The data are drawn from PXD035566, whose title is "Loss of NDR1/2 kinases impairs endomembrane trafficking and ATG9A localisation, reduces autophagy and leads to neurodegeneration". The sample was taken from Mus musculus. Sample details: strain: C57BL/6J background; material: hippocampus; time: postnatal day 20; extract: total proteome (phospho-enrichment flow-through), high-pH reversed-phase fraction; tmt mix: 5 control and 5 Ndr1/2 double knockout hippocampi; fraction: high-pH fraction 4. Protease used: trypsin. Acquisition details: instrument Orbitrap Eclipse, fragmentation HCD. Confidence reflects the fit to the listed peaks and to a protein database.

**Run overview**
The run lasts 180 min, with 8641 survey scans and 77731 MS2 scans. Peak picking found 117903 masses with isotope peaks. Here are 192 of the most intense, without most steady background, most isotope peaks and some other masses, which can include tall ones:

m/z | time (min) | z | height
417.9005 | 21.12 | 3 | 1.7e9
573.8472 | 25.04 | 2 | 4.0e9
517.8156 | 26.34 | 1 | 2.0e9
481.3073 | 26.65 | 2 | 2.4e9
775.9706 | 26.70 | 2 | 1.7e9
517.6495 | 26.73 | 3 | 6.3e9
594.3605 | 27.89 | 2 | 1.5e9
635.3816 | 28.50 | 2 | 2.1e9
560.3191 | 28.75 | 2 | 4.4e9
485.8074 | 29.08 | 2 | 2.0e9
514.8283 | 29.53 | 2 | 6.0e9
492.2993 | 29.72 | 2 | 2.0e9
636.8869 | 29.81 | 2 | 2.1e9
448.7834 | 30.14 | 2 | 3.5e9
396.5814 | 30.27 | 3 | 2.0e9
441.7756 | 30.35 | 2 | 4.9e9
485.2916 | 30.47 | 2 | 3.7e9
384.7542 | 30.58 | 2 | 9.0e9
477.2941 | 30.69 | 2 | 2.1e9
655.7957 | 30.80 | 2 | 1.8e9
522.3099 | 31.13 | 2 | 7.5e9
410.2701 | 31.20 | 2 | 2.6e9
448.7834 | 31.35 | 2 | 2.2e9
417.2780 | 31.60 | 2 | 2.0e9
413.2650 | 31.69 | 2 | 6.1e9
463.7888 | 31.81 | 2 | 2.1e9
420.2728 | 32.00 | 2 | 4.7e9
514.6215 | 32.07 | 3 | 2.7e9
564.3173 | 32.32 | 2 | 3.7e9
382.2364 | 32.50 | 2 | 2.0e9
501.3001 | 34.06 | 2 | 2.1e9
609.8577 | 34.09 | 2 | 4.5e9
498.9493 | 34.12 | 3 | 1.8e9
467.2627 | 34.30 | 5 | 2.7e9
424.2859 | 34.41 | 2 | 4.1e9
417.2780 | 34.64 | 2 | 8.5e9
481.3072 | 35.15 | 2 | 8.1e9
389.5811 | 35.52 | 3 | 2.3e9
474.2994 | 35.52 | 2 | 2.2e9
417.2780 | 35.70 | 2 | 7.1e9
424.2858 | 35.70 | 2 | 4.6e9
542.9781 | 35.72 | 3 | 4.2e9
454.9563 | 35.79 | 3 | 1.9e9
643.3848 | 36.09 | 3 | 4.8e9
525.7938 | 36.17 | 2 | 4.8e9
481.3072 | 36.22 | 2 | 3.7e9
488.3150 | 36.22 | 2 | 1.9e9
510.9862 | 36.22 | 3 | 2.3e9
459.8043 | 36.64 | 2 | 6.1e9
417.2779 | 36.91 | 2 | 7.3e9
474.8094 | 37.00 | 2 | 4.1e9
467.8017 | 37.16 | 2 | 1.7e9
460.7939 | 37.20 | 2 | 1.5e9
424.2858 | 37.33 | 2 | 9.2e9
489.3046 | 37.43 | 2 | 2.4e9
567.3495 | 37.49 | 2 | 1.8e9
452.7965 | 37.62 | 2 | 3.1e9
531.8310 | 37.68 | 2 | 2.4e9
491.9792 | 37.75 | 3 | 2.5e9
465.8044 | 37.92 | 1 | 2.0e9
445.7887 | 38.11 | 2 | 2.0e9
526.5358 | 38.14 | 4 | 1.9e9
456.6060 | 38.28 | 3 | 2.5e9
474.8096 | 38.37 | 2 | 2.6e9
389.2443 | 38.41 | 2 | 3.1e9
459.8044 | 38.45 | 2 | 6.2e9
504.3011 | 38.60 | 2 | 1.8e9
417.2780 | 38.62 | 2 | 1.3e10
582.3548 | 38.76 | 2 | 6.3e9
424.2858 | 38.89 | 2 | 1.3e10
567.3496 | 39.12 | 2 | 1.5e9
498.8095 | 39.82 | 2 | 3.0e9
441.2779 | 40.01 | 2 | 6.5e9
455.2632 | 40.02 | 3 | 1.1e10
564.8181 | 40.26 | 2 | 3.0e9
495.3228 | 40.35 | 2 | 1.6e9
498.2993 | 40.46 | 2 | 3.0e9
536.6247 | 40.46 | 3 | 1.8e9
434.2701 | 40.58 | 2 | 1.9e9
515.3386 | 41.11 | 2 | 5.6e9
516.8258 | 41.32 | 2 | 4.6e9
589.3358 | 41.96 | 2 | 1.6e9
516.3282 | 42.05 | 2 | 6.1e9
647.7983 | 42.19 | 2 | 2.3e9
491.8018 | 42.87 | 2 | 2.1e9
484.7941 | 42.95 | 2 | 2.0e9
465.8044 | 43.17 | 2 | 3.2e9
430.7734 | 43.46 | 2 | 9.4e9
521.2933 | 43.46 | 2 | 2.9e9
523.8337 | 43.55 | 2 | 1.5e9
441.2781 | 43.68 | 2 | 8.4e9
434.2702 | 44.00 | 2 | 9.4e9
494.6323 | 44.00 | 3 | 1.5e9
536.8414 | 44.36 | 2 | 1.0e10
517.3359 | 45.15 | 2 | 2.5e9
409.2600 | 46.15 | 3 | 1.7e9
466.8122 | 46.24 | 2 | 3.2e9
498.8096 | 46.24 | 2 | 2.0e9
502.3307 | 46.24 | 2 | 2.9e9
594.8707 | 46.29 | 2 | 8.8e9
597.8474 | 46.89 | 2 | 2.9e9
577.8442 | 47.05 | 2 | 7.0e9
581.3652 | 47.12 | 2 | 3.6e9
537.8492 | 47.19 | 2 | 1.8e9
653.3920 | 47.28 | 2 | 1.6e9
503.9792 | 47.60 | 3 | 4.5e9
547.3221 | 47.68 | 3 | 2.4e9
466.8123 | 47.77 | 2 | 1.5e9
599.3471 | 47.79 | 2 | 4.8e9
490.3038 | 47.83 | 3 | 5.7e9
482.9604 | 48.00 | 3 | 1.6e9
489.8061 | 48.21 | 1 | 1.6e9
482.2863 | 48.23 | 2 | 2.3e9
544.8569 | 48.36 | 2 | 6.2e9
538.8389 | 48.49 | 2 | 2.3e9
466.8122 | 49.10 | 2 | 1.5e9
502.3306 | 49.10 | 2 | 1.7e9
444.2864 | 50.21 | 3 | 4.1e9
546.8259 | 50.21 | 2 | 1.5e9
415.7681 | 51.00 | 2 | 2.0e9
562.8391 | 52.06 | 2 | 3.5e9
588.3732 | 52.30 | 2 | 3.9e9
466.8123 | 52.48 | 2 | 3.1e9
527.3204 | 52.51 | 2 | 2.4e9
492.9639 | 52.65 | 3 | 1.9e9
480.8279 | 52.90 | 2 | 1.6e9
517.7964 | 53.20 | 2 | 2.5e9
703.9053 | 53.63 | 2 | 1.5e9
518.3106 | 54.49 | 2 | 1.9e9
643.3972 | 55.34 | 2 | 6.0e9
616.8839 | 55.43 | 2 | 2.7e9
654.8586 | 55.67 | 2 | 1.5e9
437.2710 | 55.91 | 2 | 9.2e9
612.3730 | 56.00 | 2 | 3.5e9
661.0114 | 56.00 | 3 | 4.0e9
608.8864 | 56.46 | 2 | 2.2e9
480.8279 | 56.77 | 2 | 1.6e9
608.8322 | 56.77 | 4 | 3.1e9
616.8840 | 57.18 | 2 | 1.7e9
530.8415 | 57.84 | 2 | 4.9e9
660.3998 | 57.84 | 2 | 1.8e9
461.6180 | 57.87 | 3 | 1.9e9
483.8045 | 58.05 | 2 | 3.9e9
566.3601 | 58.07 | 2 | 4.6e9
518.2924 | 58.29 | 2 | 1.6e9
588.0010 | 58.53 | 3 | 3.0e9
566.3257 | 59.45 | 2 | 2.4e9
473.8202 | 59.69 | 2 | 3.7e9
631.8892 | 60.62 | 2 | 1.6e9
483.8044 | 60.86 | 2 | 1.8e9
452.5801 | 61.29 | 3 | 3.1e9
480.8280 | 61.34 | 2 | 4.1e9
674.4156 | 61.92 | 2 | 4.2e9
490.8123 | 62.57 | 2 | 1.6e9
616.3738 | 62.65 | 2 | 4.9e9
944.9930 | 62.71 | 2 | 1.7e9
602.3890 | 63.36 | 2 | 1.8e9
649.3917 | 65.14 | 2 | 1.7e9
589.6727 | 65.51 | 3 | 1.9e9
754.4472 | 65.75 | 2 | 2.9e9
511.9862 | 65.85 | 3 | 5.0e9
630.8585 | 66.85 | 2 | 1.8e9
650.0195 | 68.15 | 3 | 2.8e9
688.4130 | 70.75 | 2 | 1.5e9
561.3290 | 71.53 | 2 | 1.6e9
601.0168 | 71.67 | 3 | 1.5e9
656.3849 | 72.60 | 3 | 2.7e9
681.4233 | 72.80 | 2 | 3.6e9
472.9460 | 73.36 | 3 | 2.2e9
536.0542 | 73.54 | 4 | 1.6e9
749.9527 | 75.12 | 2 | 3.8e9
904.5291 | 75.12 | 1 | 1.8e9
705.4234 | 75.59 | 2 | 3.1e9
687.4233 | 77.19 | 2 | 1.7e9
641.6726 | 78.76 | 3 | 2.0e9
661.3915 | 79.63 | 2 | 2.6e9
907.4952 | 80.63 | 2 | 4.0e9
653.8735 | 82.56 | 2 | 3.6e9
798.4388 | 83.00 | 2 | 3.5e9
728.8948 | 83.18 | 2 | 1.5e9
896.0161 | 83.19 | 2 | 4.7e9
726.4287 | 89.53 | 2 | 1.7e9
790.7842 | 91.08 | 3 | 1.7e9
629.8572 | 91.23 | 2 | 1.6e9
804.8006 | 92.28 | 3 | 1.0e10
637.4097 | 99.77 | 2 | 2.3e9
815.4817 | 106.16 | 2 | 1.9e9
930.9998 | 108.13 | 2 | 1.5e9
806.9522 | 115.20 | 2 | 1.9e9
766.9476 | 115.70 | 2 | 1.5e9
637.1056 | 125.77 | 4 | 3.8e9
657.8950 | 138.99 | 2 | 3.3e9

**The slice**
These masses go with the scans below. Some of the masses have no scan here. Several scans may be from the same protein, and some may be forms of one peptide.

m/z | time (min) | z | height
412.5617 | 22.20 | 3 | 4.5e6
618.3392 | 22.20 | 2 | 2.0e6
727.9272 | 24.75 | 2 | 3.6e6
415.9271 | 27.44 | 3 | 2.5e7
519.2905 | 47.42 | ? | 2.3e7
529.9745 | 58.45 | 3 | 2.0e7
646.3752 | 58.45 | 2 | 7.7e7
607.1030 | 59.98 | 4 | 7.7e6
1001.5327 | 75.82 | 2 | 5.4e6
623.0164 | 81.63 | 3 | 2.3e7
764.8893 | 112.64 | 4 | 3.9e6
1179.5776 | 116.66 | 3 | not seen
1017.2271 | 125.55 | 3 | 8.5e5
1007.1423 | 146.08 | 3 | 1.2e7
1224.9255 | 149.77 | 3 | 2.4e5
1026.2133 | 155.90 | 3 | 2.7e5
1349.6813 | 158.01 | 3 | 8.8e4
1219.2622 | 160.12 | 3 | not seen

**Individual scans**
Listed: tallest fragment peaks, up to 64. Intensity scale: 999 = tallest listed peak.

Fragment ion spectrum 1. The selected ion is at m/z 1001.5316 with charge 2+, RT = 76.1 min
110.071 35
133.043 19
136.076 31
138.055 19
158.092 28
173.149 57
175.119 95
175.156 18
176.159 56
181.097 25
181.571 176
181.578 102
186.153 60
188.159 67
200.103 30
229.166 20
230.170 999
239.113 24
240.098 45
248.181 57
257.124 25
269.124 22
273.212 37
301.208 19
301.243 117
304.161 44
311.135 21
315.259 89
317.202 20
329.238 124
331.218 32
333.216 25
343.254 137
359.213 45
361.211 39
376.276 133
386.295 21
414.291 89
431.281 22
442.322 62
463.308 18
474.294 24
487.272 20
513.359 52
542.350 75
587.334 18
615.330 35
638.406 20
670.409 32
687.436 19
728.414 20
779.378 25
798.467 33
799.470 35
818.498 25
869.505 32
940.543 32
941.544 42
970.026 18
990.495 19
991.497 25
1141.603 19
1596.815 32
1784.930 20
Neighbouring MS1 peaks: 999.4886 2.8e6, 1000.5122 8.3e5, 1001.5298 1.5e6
Assigned peaks:
- 175.119: y1
- 304.161: y2
- 343.254: b1
- 414.291: b2
- 542.350: b3
- 670.409: b4
- 798.467: b5
- 869.505: b6
- 940.543: b7
- 158.092: y1-NH3
- 315.259: a1
- 386.295: a2
- 230.170: tag ion
Plausible peptides:
1. (tmt)-LAQQQAALLM(ox)QQEER [99%]
Source protein: Splicing factor 3B subunit 2 (Sf3b2, Q3UJB0)

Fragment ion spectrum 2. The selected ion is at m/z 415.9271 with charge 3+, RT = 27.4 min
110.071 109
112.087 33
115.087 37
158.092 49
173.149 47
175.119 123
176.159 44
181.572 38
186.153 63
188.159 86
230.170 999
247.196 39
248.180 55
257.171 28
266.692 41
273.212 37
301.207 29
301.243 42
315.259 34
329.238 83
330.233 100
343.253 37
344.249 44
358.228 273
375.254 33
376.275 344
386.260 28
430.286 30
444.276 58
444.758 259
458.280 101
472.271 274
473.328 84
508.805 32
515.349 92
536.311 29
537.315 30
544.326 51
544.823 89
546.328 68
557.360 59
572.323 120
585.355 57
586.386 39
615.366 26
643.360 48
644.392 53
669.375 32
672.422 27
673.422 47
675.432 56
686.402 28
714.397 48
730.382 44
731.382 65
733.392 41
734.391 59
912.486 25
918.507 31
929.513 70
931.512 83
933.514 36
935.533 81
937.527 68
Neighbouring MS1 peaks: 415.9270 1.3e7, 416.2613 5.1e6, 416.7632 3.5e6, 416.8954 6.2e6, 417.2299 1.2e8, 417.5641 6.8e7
Assigned peaks:
- 376.275: y1
- 266.692: y2^2
- 329.238: b1
- 458.280: b2
- 572.323: b3
- 643.360: b4
- 714.397: b5
- 515.349: y2-NH3
- 586.386: y3-NH3
- 301.243: a1
- 430.286: a2
- 544.326: a3
- 615.366: a4
- 686.402: a5
- 112.087: imm(R-NH3)
- 230.170: tag ion
Plausible peptides:
1. (tmt)-VENAARK(tmt) [99%]
Source protein: Vinculin (Vcl, Q64727)

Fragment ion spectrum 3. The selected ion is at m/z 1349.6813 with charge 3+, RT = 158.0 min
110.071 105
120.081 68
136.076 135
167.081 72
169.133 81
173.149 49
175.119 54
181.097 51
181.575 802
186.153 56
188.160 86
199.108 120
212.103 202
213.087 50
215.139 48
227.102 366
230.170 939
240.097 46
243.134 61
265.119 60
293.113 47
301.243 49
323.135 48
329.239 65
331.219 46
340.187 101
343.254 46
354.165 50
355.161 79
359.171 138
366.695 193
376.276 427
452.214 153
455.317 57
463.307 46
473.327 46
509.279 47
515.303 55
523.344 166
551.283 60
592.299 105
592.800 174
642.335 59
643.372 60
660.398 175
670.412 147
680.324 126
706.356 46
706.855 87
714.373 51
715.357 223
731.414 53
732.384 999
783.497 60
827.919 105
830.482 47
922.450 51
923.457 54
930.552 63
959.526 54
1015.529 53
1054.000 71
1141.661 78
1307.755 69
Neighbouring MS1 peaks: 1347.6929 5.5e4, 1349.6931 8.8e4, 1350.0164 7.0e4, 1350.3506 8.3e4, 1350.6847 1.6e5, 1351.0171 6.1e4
Assigned peaks:
- 376.276: y1
- 523.344: y2
- 670.412: y3
- 783.497: y4
- 1141.661: y7
- 732.384: b5
- 366.695: b5^2
- 592.299: b10^2
- 706.356: b12^2
- 714.373: b5-H2O
- 715.357: b5-NH3
- 340.187: internal PEI
- 355.161: internal PAAD
- 359.171: internal PNF
- 452.214: internal PPAAD
- 551.283: internal PPAADV
- 120.081: imm(F)
- 136.076: imm(Y)
- 230.170: tag ion
Plausible peptides:
1. (tmt)-SRGSDPPAADVEIEYVTEEPEIYEPNFIFFK(tmt) [90%]
Source protein: Splicing factor 3B subunit 2 (Sf3b2, Q3UJB0)

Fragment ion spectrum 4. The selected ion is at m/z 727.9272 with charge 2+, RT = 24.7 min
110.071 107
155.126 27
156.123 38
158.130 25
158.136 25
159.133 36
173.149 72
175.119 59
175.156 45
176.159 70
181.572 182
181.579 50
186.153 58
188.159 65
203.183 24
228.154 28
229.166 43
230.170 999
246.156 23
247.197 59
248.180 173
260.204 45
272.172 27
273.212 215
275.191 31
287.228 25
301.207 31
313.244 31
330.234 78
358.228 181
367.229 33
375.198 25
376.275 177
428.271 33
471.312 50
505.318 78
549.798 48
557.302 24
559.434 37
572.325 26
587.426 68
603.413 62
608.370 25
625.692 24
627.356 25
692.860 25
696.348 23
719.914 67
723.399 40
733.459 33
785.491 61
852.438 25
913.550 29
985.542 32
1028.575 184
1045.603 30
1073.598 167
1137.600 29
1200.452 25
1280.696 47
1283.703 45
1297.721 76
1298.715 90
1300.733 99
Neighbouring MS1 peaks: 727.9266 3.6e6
Assigned peaks:
- 376.275: y1
- 603.413: y3
- 358.228: b1
- 471.312: b2
- 608.370: b3
- 723.399: b4
- 852.438: b5
- 330.234: a1
- 110.071: imm(H)
- 230.170: tag ion
Plausible peptides:
1. (tmt)-QLHDEARK(tmt) [95%]
Source protein: Vinculin (Vcl, Q64727)

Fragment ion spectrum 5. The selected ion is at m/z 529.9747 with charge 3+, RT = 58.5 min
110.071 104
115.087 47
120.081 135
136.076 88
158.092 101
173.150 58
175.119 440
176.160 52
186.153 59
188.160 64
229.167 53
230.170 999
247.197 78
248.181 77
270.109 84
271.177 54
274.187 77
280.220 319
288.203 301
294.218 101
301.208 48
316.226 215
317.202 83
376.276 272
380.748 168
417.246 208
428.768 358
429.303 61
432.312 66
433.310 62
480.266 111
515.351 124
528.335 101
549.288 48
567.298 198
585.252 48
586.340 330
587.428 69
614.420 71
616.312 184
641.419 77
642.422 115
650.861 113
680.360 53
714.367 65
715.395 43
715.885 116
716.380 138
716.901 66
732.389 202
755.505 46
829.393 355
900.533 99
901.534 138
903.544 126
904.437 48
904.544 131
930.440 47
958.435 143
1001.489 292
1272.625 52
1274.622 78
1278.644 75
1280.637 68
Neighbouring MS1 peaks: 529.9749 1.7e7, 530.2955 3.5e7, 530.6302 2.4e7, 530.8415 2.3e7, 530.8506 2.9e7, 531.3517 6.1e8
Assigned peaks:
- 175.119: y1
- 288.203: y2
- 417.246: y3
- 732.389: y6
- 904.437: y8
- 1001.489: y9
- 587.428: b1
- 294.218: b1^2
- 428.768: b4^2
- 586.340: b7^2
- 650.861: b8^2
- 158.092: y1-NH3
- 271.177: y2-NH3
- 270.109: internal PGD
- 585.252: internal PGDLSD
- 230.170: tag ion
Plausible peptides:
1. (tmt)-K(tmt)PGDLSDELR [99%]
Source protein: Splicing factor 3B subunit 2 (Sf3b2, Q3UJB0)
Likely also present: (tmt)-SYSFDEVRK(tmt) [z=3] - y1 376.276, b2 480.266, b3 567.298, b4 714.367, b5 829.393, b6 958.435

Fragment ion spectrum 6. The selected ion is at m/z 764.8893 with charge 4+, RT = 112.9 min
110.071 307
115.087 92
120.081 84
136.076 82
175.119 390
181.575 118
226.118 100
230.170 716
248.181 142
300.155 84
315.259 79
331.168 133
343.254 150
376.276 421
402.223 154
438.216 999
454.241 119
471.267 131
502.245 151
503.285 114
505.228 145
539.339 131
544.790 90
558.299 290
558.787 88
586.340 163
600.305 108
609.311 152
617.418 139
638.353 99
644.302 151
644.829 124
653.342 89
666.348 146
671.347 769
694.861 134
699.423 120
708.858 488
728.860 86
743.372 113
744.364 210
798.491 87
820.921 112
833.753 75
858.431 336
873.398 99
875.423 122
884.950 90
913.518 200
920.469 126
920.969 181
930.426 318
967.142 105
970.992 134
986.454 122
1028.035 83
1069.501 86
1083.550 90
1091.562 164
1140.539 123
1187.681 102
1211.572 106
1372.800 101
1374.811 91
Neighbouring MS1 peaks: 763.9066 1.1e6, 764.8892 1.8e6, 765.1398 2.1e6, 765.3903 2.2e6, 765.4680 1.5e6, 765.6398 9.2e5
Assigned peaks:
- 175.119: y1
- 471.267: y4
- 558.299: y5
- 744.364: y7
- 873.398: y8
- 930.426: y9
- 671.347: y13^2
- 728.860: y14^2
- 820.921: y16^2
- 884.950: y17^2
- 920.469: y18^2
- 970.992: y19^2
- 1091.562: y21^2
- 505.228: b2
- 331.168: b3^2
- 875.423: b5
- 438.216: b5^2
- 502.245: b6^2
- 558.787: b7^2
- 609.311: b8^2
- 644.829: b9^2
- 708.858: b10^2
- 858.431: b13^2
- 833.753: b21^3
- 454.241: y4-NH3
- 1069.501: y10-NH3
- 1140.539: y11-NH3
- 1211.572: y12-NH3
- 644.302: b3-NH3
- 743.372: b4-NH3
- 986.454: b6-NH3
- 600.305: b8-H2O^2
- 226.118: internal PQ
- 300.155: internal LAD
- 230.170: tag ion
- 920.969: y18^2 isotope
Plausible peptides:
1. (tmt)-C(cam)DRVDQLTAQLADLAARGEGESPQAR [99%]
Source protein: Vinculin (Vcl, Q64727)

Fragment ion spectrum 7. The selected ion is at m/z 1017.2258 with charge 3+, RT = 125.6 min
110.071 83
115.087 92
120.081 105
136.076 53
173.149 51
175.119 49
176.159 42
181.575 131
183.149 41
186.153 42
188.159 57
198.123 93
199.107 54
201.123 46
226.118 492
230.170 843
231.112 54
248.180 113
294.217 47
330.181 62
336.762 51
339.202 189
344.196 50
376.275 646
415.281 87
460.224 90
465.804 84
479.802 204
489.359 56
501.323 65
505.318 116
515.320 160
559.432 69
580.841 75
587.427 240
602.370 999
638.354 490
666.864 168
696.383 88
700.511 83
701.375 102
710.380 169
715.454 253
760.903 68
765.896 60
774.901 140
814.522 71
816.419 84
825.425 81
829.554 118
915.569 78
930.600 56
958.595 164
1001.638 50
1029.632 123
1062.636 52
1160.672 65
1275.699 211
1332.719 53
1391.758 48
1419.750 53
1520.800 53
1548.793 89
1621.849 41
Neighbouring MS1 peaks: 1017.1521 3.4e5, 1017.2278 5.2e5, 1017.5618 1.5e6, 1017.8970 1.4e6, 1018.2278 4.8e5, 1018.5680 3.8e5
Assigned peaks:
- 376.275: y1
- 505.318: y2
- 602.370: y3
- 715.454: y4
- 814.522: y5
- 915.569: y6
- 1062.636: y7
- 587.427: b1
- 294.217: b1^2
- 700.511: b2
- 829.554: b3
- 415.281: b3^2
- 958.595: b4
- 479.802: b4^2
- 1029.632: b5
- 515.320: b5^2
- 1160.672: b6
- 580.841: b6^2
- 1275.699: b7
- 638.354: b7^2
- 1332.719: b8
- 666.864: b8^2
- 1419.750: b9
- 710.380: b9^2
- 1548.793: b10
- 774.901: b10^2
- 825.425: b11^2
- 701.375: b9-H2O^2
- 765.896: b10-H2O^2
- 816.419: b11-H2O^2
- 559.432: a1
- 930.600: a4
- 1001.638: a5
- 1391.758: a9
- 1520.800: a10
- 198.123: internal PQ-CO
- 199.107: internal TP
- 201.123: internal TV
- 226.118: internal PQ
- 339.202: internal PQL
- 120.081: imm(F)
- 230.170: tag ion
Plausible peptides:
1. (tmt)-K(tmt)IEEAMDGSETPQLFTVLPEK(tmt) [99%]
Source protein: Splicing factor 3B subunit 2 (Sf3b2, Q3UJB0)

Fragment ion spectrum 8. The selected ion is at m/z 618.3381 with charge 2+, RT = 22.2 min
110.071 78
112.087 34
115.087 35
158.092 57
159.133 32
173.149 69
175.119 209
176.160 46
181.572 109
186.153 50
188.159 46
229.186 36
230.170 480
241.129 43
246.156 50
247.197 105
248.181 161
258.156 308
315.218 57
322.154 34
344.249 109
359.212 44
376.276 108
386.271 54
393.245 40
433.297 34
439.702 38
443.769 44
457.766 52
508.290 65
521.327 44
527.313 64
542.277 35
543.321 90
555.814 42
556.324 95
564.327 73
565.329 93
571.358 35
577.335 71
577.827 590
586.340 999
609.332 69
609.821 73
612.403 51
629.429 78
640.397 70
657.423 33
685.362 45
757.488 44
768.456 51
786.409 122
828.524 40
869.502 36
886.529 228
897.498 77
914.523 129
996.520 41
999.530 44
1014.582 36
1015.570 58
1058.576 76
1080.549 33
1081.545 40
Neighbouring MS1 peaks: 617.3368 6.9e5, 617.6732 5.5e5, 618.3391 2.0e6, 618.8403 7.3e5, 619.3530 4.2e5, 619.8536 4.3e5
Assigned peaks:
- 175.119: y1
- 322.154: y2
- 386.271: b1
- 657.423: b4
- 393.245: b5^2
- 914.523: b6
- 457.766: b6^2
- 158.092: y1-NH3
- 258.156: y2-CH4SO
- 685.362: y6-CH4SO
- 786.409: y7-CH4SO
- 527.313: b3-NH3
- 640.397: b4-NH3
- 768.456: b5-NH3
- 897.498: b6-NH3
- 629.429: a4
- 886.529: a6
- 586.340: p-CH4SO^2
- 609.332: p-H2O^2
- 609.821: p-NH3^2
- 112.087: imm(R-NH3)
- 230.170: tag ion
Plausible peptides:
1. (tmt)-RTGIQEM(ox)R [99%]
Source protein: Splicing factor 3B subunit 2 (Sf3b2, Q3UJB0)

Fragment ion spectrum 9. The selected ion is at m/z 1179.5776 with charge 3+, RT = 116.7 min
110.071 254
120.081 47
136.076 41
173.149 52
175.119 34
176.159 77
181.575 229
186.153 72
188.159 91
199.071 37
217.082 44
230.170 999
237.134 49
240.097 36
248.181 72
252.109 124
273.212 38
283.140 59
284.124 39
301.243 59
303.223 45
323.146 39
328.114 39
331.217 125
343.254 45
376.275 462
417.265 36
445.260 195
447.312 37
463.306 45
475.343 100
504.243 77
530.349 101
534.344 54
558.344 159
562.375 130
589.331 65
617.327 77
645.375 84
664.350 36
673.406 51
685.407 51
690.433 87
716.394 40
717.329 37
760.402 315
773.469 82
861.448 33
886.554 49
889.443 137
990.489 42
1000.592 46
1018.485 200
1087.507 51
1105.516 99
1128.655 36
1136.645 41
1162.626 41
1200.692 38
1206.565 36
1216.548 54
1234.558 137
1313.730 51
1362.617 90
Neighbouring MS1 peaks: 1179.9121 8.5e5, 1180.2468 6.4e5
Assigned peaks:
- 376.275: y1
- 475.343: y2
- 562.375: y3
- 690.433: y4
- 331.217: b1
- 445.260: b2
- 558.344: b3
- 645.375: b4
- 760.402: b5
- 889.443: b6
- 1018.485: b7
- 1105.516: b8
- 1234.558: b9
- 1362.617: b10
- 673.406: y4-NH3
- 773.469: y5-CH4SO
- 886.554: y6-CH4SO
- 1000.592: y7-CH4SO
- 1128.655: y8-CH4SO
- 1313.730: y10-CH4SO
- 1087.507: b8-H2O
- 1216.548: b9-H2O
- 303.223: a1
- 417.265: a2
- 530.349: a3
- 861.448: a6
- 990.489: a7
- 1206.565: a9
- 199.071: internal ES-H2O
- 217.082: internal ES
- 237.134: internal VH
- 252.109: internal HN
- 323.146: internal HNA
- 110.071: imm(H)
- 230.170: tag ion
Plausible peptides:
1. (tmt)-TNISDEESEQATEM(ox)LVHNAQNLM(ox)QSVK(tmt) [99%]
Source protein: Vinculin (Vcl, Q64727)

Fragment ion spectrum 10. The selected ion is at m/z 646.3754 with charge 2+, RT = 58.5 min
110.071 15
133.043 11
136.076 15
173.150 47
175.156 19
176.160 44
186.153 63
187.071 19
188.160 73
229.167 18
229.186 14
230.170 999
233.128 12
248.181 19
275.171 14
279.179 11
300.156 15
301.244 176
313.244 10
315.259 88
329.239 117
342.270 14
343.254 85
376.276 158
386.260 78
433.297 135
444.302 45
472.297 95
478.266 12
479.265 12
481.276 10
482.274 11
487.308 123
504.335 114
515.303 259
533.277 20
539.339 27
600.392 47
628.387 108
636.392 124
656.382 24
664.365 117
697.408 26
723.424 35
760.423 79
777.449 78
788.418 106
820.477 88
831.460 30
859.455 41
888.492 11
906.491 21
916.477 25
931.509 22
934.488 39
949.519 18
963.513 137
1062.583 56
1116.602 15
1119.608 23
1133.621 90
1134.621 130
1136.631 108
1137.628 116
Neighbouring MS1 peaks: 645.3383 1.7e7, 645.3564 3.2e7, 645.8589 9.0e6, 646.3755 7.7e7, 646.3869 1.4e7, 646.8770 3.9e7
Assigned peaks:
- 376.276: y1
- 433.297: y2
- 504.335: y3
- 664.365: y4
- 777.449: y5
- 906.491: y6
- 963.513: y7
- 329.239: b1
- 386.260: b2
- 515.303: b3
- 628.387: b4
- 788.418: b5
- 859.455: b6
- 916.477: b7
- 760.423: y5-NH3
- 301.244: a1
- 487.308: a3
- 600.392: a4
- 831.460: a6
- 300.156: internal GEL
- 133.043: imm(C(cam))
- 230.170: tag ion
Plausible peptides:
1. (tmt)-VGELC(cam)AGK(tmt) [99%]
Source protein: Vinculin (Vcl, Q64727)
Likely also present: (tmt)-IEPSPYK(tmt) [z=2] - b2 472.297, y2 539.339, y3 636.392, b4 656.382, y4 723.424, y5 820.477, y6 949.519

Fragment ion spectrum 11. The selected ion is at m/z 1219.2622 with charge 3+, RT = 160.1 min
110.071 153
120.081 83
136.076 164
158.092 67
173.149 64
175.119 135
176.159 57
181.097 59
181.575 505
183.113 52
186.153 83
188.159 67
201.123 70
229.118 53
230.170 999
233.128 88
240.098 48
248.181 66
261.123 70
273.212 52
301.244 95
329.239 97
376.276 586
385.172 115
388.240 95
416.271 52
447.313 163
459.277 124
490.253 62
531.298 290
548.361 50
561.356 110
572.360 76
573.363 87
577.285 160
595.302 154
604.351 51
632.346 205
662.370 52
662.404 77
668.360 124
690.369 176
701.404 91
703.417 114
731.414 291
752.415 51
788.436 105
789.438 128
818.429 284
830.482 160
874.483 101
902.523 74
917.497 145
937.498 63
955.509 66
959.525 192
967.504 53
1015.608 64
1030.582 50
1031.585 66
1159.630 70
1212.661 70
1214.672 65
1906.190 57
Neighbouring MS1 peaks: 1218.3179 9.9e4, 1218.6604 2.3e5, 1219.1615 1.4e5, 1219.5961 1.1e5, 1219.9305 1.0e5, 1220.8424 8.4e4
Assigned peaks:
- 376.276: y1
- 752.415: y4
- 967.504: y6
- 490.253: b2
- 577.285: b3
- 690.369: b4
- 818.429: b5
- 917.497: b6
- 1030.582: b7
- 1159.630: b8
- 662.370: a4
- 385.172: internal PTAD
- 120.081: imm(F)
- 230.170: tag ion
Plausible peptides:
1. (tmt)-MESIQVLEEC(cam)QNPTADEVLSWSQNFDK(tmt) [90%]
Source protein: Regulator of G-protein signaling 17 (Rgs17, Q9QZB0)
Likely also present: (tmt)-GTALESLIM(ox)DITAPDSQAK(tmt) [z=2] - b2 388.240, y2 447.313, b3 459.277, b4 572.360, y4 662.404, b5 701.404, b6 788.436, y6 874.483

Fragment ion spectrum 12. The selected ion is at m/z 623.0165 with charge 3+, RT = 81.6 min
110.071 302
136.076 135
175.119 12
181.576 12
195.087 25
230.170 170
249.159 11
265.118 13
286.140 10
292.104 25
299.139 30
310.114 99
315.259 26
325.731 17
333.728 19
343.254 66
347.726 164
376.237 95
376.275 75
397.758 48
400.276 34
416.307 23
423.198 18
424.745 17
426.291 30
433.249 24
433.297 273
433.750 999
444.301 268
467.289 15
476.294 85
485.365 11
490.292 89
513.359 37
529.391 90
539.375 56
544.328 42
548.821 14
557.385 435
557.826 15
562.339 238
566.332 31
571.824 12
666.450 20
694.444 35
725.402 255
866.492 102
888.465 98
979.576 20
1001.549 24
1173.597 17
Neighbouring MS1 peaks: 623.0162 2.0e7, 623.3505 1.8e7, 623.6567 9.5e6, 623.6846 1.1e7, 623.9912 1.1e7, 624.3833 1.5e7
Assigned peaks:
- 376.275: y1
- 433.297: y2
- 562.339: y3
- 725.402: y4
- 888.465: y5
- 1001.549: y6
- 1173.597: y8
- 343.254: b1
- 444.301: b2
- 557.385: b3
- 694.444: b4
- 347.726: b4^2
- 376.237: b5^2
- 866.492: b6
- 433.750: b6^2
- 979.576: b7
- 490.292: b7^2
- 571.824: b8^2
- 544.328: y3-H2O
- 426.291: b2-H2O
- 539.375: b3-H2O
- 424.745: b6-H2O^2
- 315.259: a1
- 416.307: a2
- 529.391: a3
- 666.450: a4
- 195.087: internal HG
- 286.140: internal GDL
- 310.114: internal HGD
- 423.198: internal IHGD
- 110.071: imm(H)
- 136.076: imm(Y)
- 230.170: tag ion
Plausible peptides:
1. (tmt)-LTIHGDLYYEGK(tmt) [99%]
Source protein: Splicing factor 3B subunit 2 (Sf3b2, Q3UJB0)

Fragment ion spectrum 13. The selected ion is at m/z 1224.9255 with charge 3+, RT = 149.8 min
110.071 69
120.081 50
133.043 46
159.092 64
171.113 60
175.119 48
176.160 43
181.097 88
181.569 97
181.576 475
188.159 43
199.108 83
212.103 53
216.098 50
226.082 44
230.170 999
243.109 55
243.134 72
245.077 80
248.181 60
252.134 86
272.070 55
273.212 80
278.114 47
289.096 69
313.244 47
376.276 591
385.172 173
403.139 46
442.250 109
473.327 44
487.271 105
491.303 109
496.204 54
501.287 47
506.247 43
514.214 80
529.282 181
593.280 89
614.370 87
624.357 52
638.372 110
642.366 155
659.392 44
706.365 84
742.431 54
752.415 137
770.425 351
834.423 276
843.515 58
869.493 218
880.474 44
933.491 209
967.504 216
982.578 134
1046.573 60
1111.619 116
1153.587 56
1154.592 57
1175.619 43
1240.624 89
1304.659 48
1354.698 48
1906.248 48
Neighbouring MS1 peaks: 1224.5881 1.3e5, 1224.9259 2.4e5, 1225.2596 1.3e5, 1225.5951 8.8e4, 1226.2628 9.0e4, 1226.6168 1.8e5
Assigned peaks:
- 376.276: y1
- 491.303: y2
- 638.372: y3
- 752.415: y4
- 880.474: y5
- 967.504: y6
- 1153.587: y7
- 1240.624: y8
- 506.247: b2
- 593.280: b3
- 706.365: b4
- 834.423: b5
- 933.491: b6
- 1046.573: b7
- 1175.619: b8
- 1304.659: b9
- 442.250: b2-CH4SO
- 529.282: b3-CH4SO
- 642.366: b4-CH4SO
- 770.425: b5-CH4SO
- 869.493: b6-CH4SO
- 982.578: b7-CH4SO
- 1111.619: b8-CH4SO
- 385.172: internal PTAD
- 403.139: internal C(cam)QN
- 514.214: internal PTADE
- 120.081: imm(F)
- 133.043: imm(C(cam))
- 159.092: imm(W)
- 230.170: tag ion
- 1154.592: y7 isotope
Plausible peptides:
1. (tmt)-M(ox)ESIQVLEEC(cam)QNPTADEVLSWSQNFDK(tmt) picked at isotope +1 [98%]
Source protein: Regulator of G-protein signaling 17 (Rgs17, Q9QZB0)

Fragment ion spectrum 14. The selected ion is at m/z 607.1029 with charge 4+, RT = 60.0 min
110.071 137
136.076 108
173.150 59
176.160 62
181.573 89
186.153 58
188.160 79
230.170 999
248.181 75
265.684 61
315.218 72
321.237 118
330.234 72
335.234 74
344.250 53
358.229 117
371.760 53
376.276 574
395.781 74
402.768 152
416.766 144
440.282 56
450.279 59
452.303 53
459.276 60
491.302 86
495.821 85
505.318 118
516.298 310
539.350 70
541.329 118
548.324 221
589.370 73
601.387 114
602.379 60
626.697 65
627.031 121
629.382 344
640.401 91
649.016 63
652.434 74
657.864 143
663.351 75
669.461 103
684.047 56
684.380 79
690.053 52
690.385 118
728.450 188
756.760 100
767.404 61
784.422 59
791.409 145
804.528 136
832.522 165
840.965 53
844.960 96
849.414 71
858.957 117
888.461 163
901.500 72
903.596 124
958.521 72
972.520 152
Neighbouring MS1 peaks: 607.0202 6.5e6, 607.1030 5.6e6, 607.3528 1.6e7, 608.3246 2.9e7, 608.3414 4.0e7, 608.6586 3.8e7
Assigned peaks:
- 376.276: y1
- 491.302: y2
- 548.324: y3
- 663.351: y4
- 849.414: y6
- 657.864: y10^2
- 358.229: b1
- 459.276: b2
- 516.298: b3
- 629.382: b4
- 728.450: b5
- 626.697: b15^3
- 684.047: b17^3
- 784.422: y12-NH3^2
- 840.965: y13-NH3^2
- 330.234: a1
- 601.387: a4
- 230.170: tag ion
- 627.031: b15^3 isotope
- 684.380: b17^3 isotope
Plausible peptides:
1. (tmt)-QTGIVLNRPVLRGEDGDK(tmt) [99%]
Source protein: Splicing factor 3B subunit 2 (Sf3b2, Q3UJB0)

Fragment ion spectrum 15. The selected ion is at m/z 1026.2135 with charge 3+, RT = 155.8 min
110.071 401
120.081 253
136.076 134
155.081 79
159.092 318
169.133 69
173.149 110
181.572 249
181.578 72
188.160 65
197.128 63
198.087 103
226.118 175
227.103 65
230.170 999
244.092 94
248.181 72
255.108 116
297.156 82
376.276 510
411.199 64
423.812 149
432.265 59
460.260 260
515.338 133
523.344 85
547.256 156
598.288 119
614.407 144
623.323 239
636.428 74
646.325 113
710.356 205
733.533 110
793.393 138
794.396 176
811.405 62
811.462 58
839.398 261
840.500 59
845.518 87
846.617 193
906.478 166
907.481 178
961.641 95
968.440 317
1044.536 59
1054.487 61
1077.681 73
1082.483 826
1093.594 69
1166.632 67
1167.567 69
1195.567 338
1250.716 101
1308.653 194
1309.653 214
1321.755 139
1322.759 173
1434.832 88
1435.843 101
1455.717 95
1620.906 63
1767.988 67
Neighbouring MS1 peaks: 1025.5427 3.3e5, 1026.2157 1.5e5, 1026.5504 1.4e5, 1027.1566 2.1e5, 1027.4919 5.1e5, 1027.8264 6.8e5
Assigned peaks:
- 376.276: y1
- 733.533: y2
- 846.617: y3
- 423.812: y3^2
- 961.641: y4
- 1250.716: y6
- 1321.755: y7
- 1434.832: y8
- 1620.906: y9
- 1767.988: y10
- 460.260: b2
- 623.323: b3
- 710.356: b4
- 839.398: b5
- 968.440: b6
- 1082.483: b7
- 1195.567: b8
- 1308.653: b9
- 1455.717: b10
- 432.265: a2
- 811.405: a5
- 1054.487: a7
- 1167.567: a8
- 244.092: internal EN
- 120.081: imm(F)
- 136.076: imm(Y)
- 159.092: imm(W)
- 230.170: tag ion
- 1309.653: b9 isotope
- 1322.759: y7 isotope
- 1435.843: y8 isotope
Plausible peptides:
1. (tmt)-TEYSEENLLFWLAC(cam)EDLK(tmt)K(tmt) picked at isotope +1 [99%]
Source protein: Regulator of G-protein signaling 17 (Rgs17, Q9QZB0)

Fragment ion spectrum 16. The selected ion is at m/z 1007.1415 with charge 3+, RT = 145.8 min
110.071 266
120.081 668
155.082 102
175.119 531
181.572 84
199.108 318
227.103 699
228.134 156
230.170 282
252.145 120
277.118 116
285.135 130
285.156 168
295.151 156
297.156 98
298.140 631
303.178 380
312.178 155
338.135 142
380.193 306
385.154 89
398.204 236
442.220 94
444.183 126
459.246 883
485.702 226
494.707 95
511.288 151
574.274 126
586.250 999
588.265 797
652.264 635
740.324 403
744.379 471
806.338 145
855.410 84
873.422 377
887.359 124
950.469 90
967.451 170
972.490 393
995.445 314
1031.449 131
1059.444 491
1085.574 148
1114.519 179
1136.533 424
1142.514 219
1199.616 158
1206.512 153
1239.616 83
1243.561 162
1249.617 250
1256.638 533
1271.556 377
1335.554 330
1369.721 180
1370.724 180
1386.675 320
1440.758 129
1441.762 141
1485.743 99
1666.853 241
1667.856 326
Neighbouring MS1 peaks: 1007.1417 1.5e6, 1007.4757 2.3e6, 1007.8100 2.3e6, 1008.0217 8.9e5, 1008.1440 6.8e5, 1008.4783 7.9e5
Assigned peaks: nothing assigned
Plausible peptides: unassigned

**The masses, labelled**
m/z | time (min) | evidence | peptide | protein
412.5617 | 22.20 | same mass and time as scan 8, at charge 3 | (tmt)-RTGIQEM(ox)R | Sf3b2
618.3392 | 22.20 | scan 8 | (tmt)-RTGIQEM(ox)R | Sf3b2
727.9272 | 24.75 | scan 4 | (tmt)-QLHDEARK(tmt) | Vcl
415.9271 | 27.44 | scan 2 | (tmt)-VENAARK(tmt) | Vcl
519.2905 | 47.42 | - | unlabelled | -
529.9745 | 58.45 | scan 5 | (tmt)-K(tmt)PGDLSDELR | Sf3b2
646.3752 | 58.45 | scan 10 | (tmt)-VGELC(cam)AGK(tmt) | Vcl
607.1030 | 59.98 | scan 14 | (tmt)-QTGIVLNRPVLRGEDGDK(tmt) | Sf3b2
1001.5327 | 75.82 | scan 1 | (tmt)-LAQQQAALLM(ox)QQEER | Sf3b2
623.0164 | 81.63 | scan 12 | (tmt)-LTIHGDLYYEGK(tmt) | Sf3b2
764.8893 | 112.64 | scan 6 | (tmt)-C(cam)DRVDQLTAQLADLAARGEGESPQAR | Vcl
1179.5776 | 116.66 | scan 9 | (tmt)-TNISDEESEQATEM(ox)LVHNAQNLM(ox)QSVK(tmt) | Vcl
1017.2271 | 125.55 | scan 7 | (tmt)-K(tmt)IEEAMDGSETPQLFTVLPEK(tmt) | Sf3b2
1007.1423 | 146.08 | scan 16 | unlabelled | -
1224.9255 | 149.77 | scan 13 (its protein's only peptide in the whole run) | (tmt)-M(ox)ESIQVLEEC(cam)QNPTADEVLSWSQNFDK(tmt) picked at isotope +1 | Rgs17 (rests on one peptide)
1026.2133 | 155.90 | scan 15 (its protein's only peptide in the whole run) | (tmt)-TEYSEENLLFWLAC(cam)EDLK(tmt)K(tmt) picked at isotope +1 | Rgs17 (rests on one peptide)
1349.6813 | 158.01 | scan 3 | (tmt)-SRGSDPPAADVEIEYVTEEPEIYEPNFIFFK(tmt) | Sf3b2
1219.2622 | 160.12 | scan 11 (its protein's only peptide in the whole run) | (tmt)-MESIQVLEEC(cam)QNPTADEVLSWSQNFDK(tmt) | Rgs17 (rests on one peptide)

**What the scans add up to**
- Scans 1, 3, 5, 7, 8, 12 and 14: 7 peptides of Splicing factor 3B subunit 2 (Sf3b2, Q3UJB0). These scans cover residues 60-77, 149-163, 340-370, 513-520, 567-578, 588-597 and 753-773 of its 878 residues.
- Scans 2, 4, 6, 9 and 10: 5 peptides of Vinculin (Vcl, Q64727). These scans cover residues 309-316, 367-373, 545-570, 904-911 and 1009-1035 of its 1066 residues.
- Scans 11, 13 and 15: 2 peptides of Regulator of G-protein signaling 17 (Rgs17, Q9QZB0). These scans cover residues 61-87 and 104-122 of its 210 residues.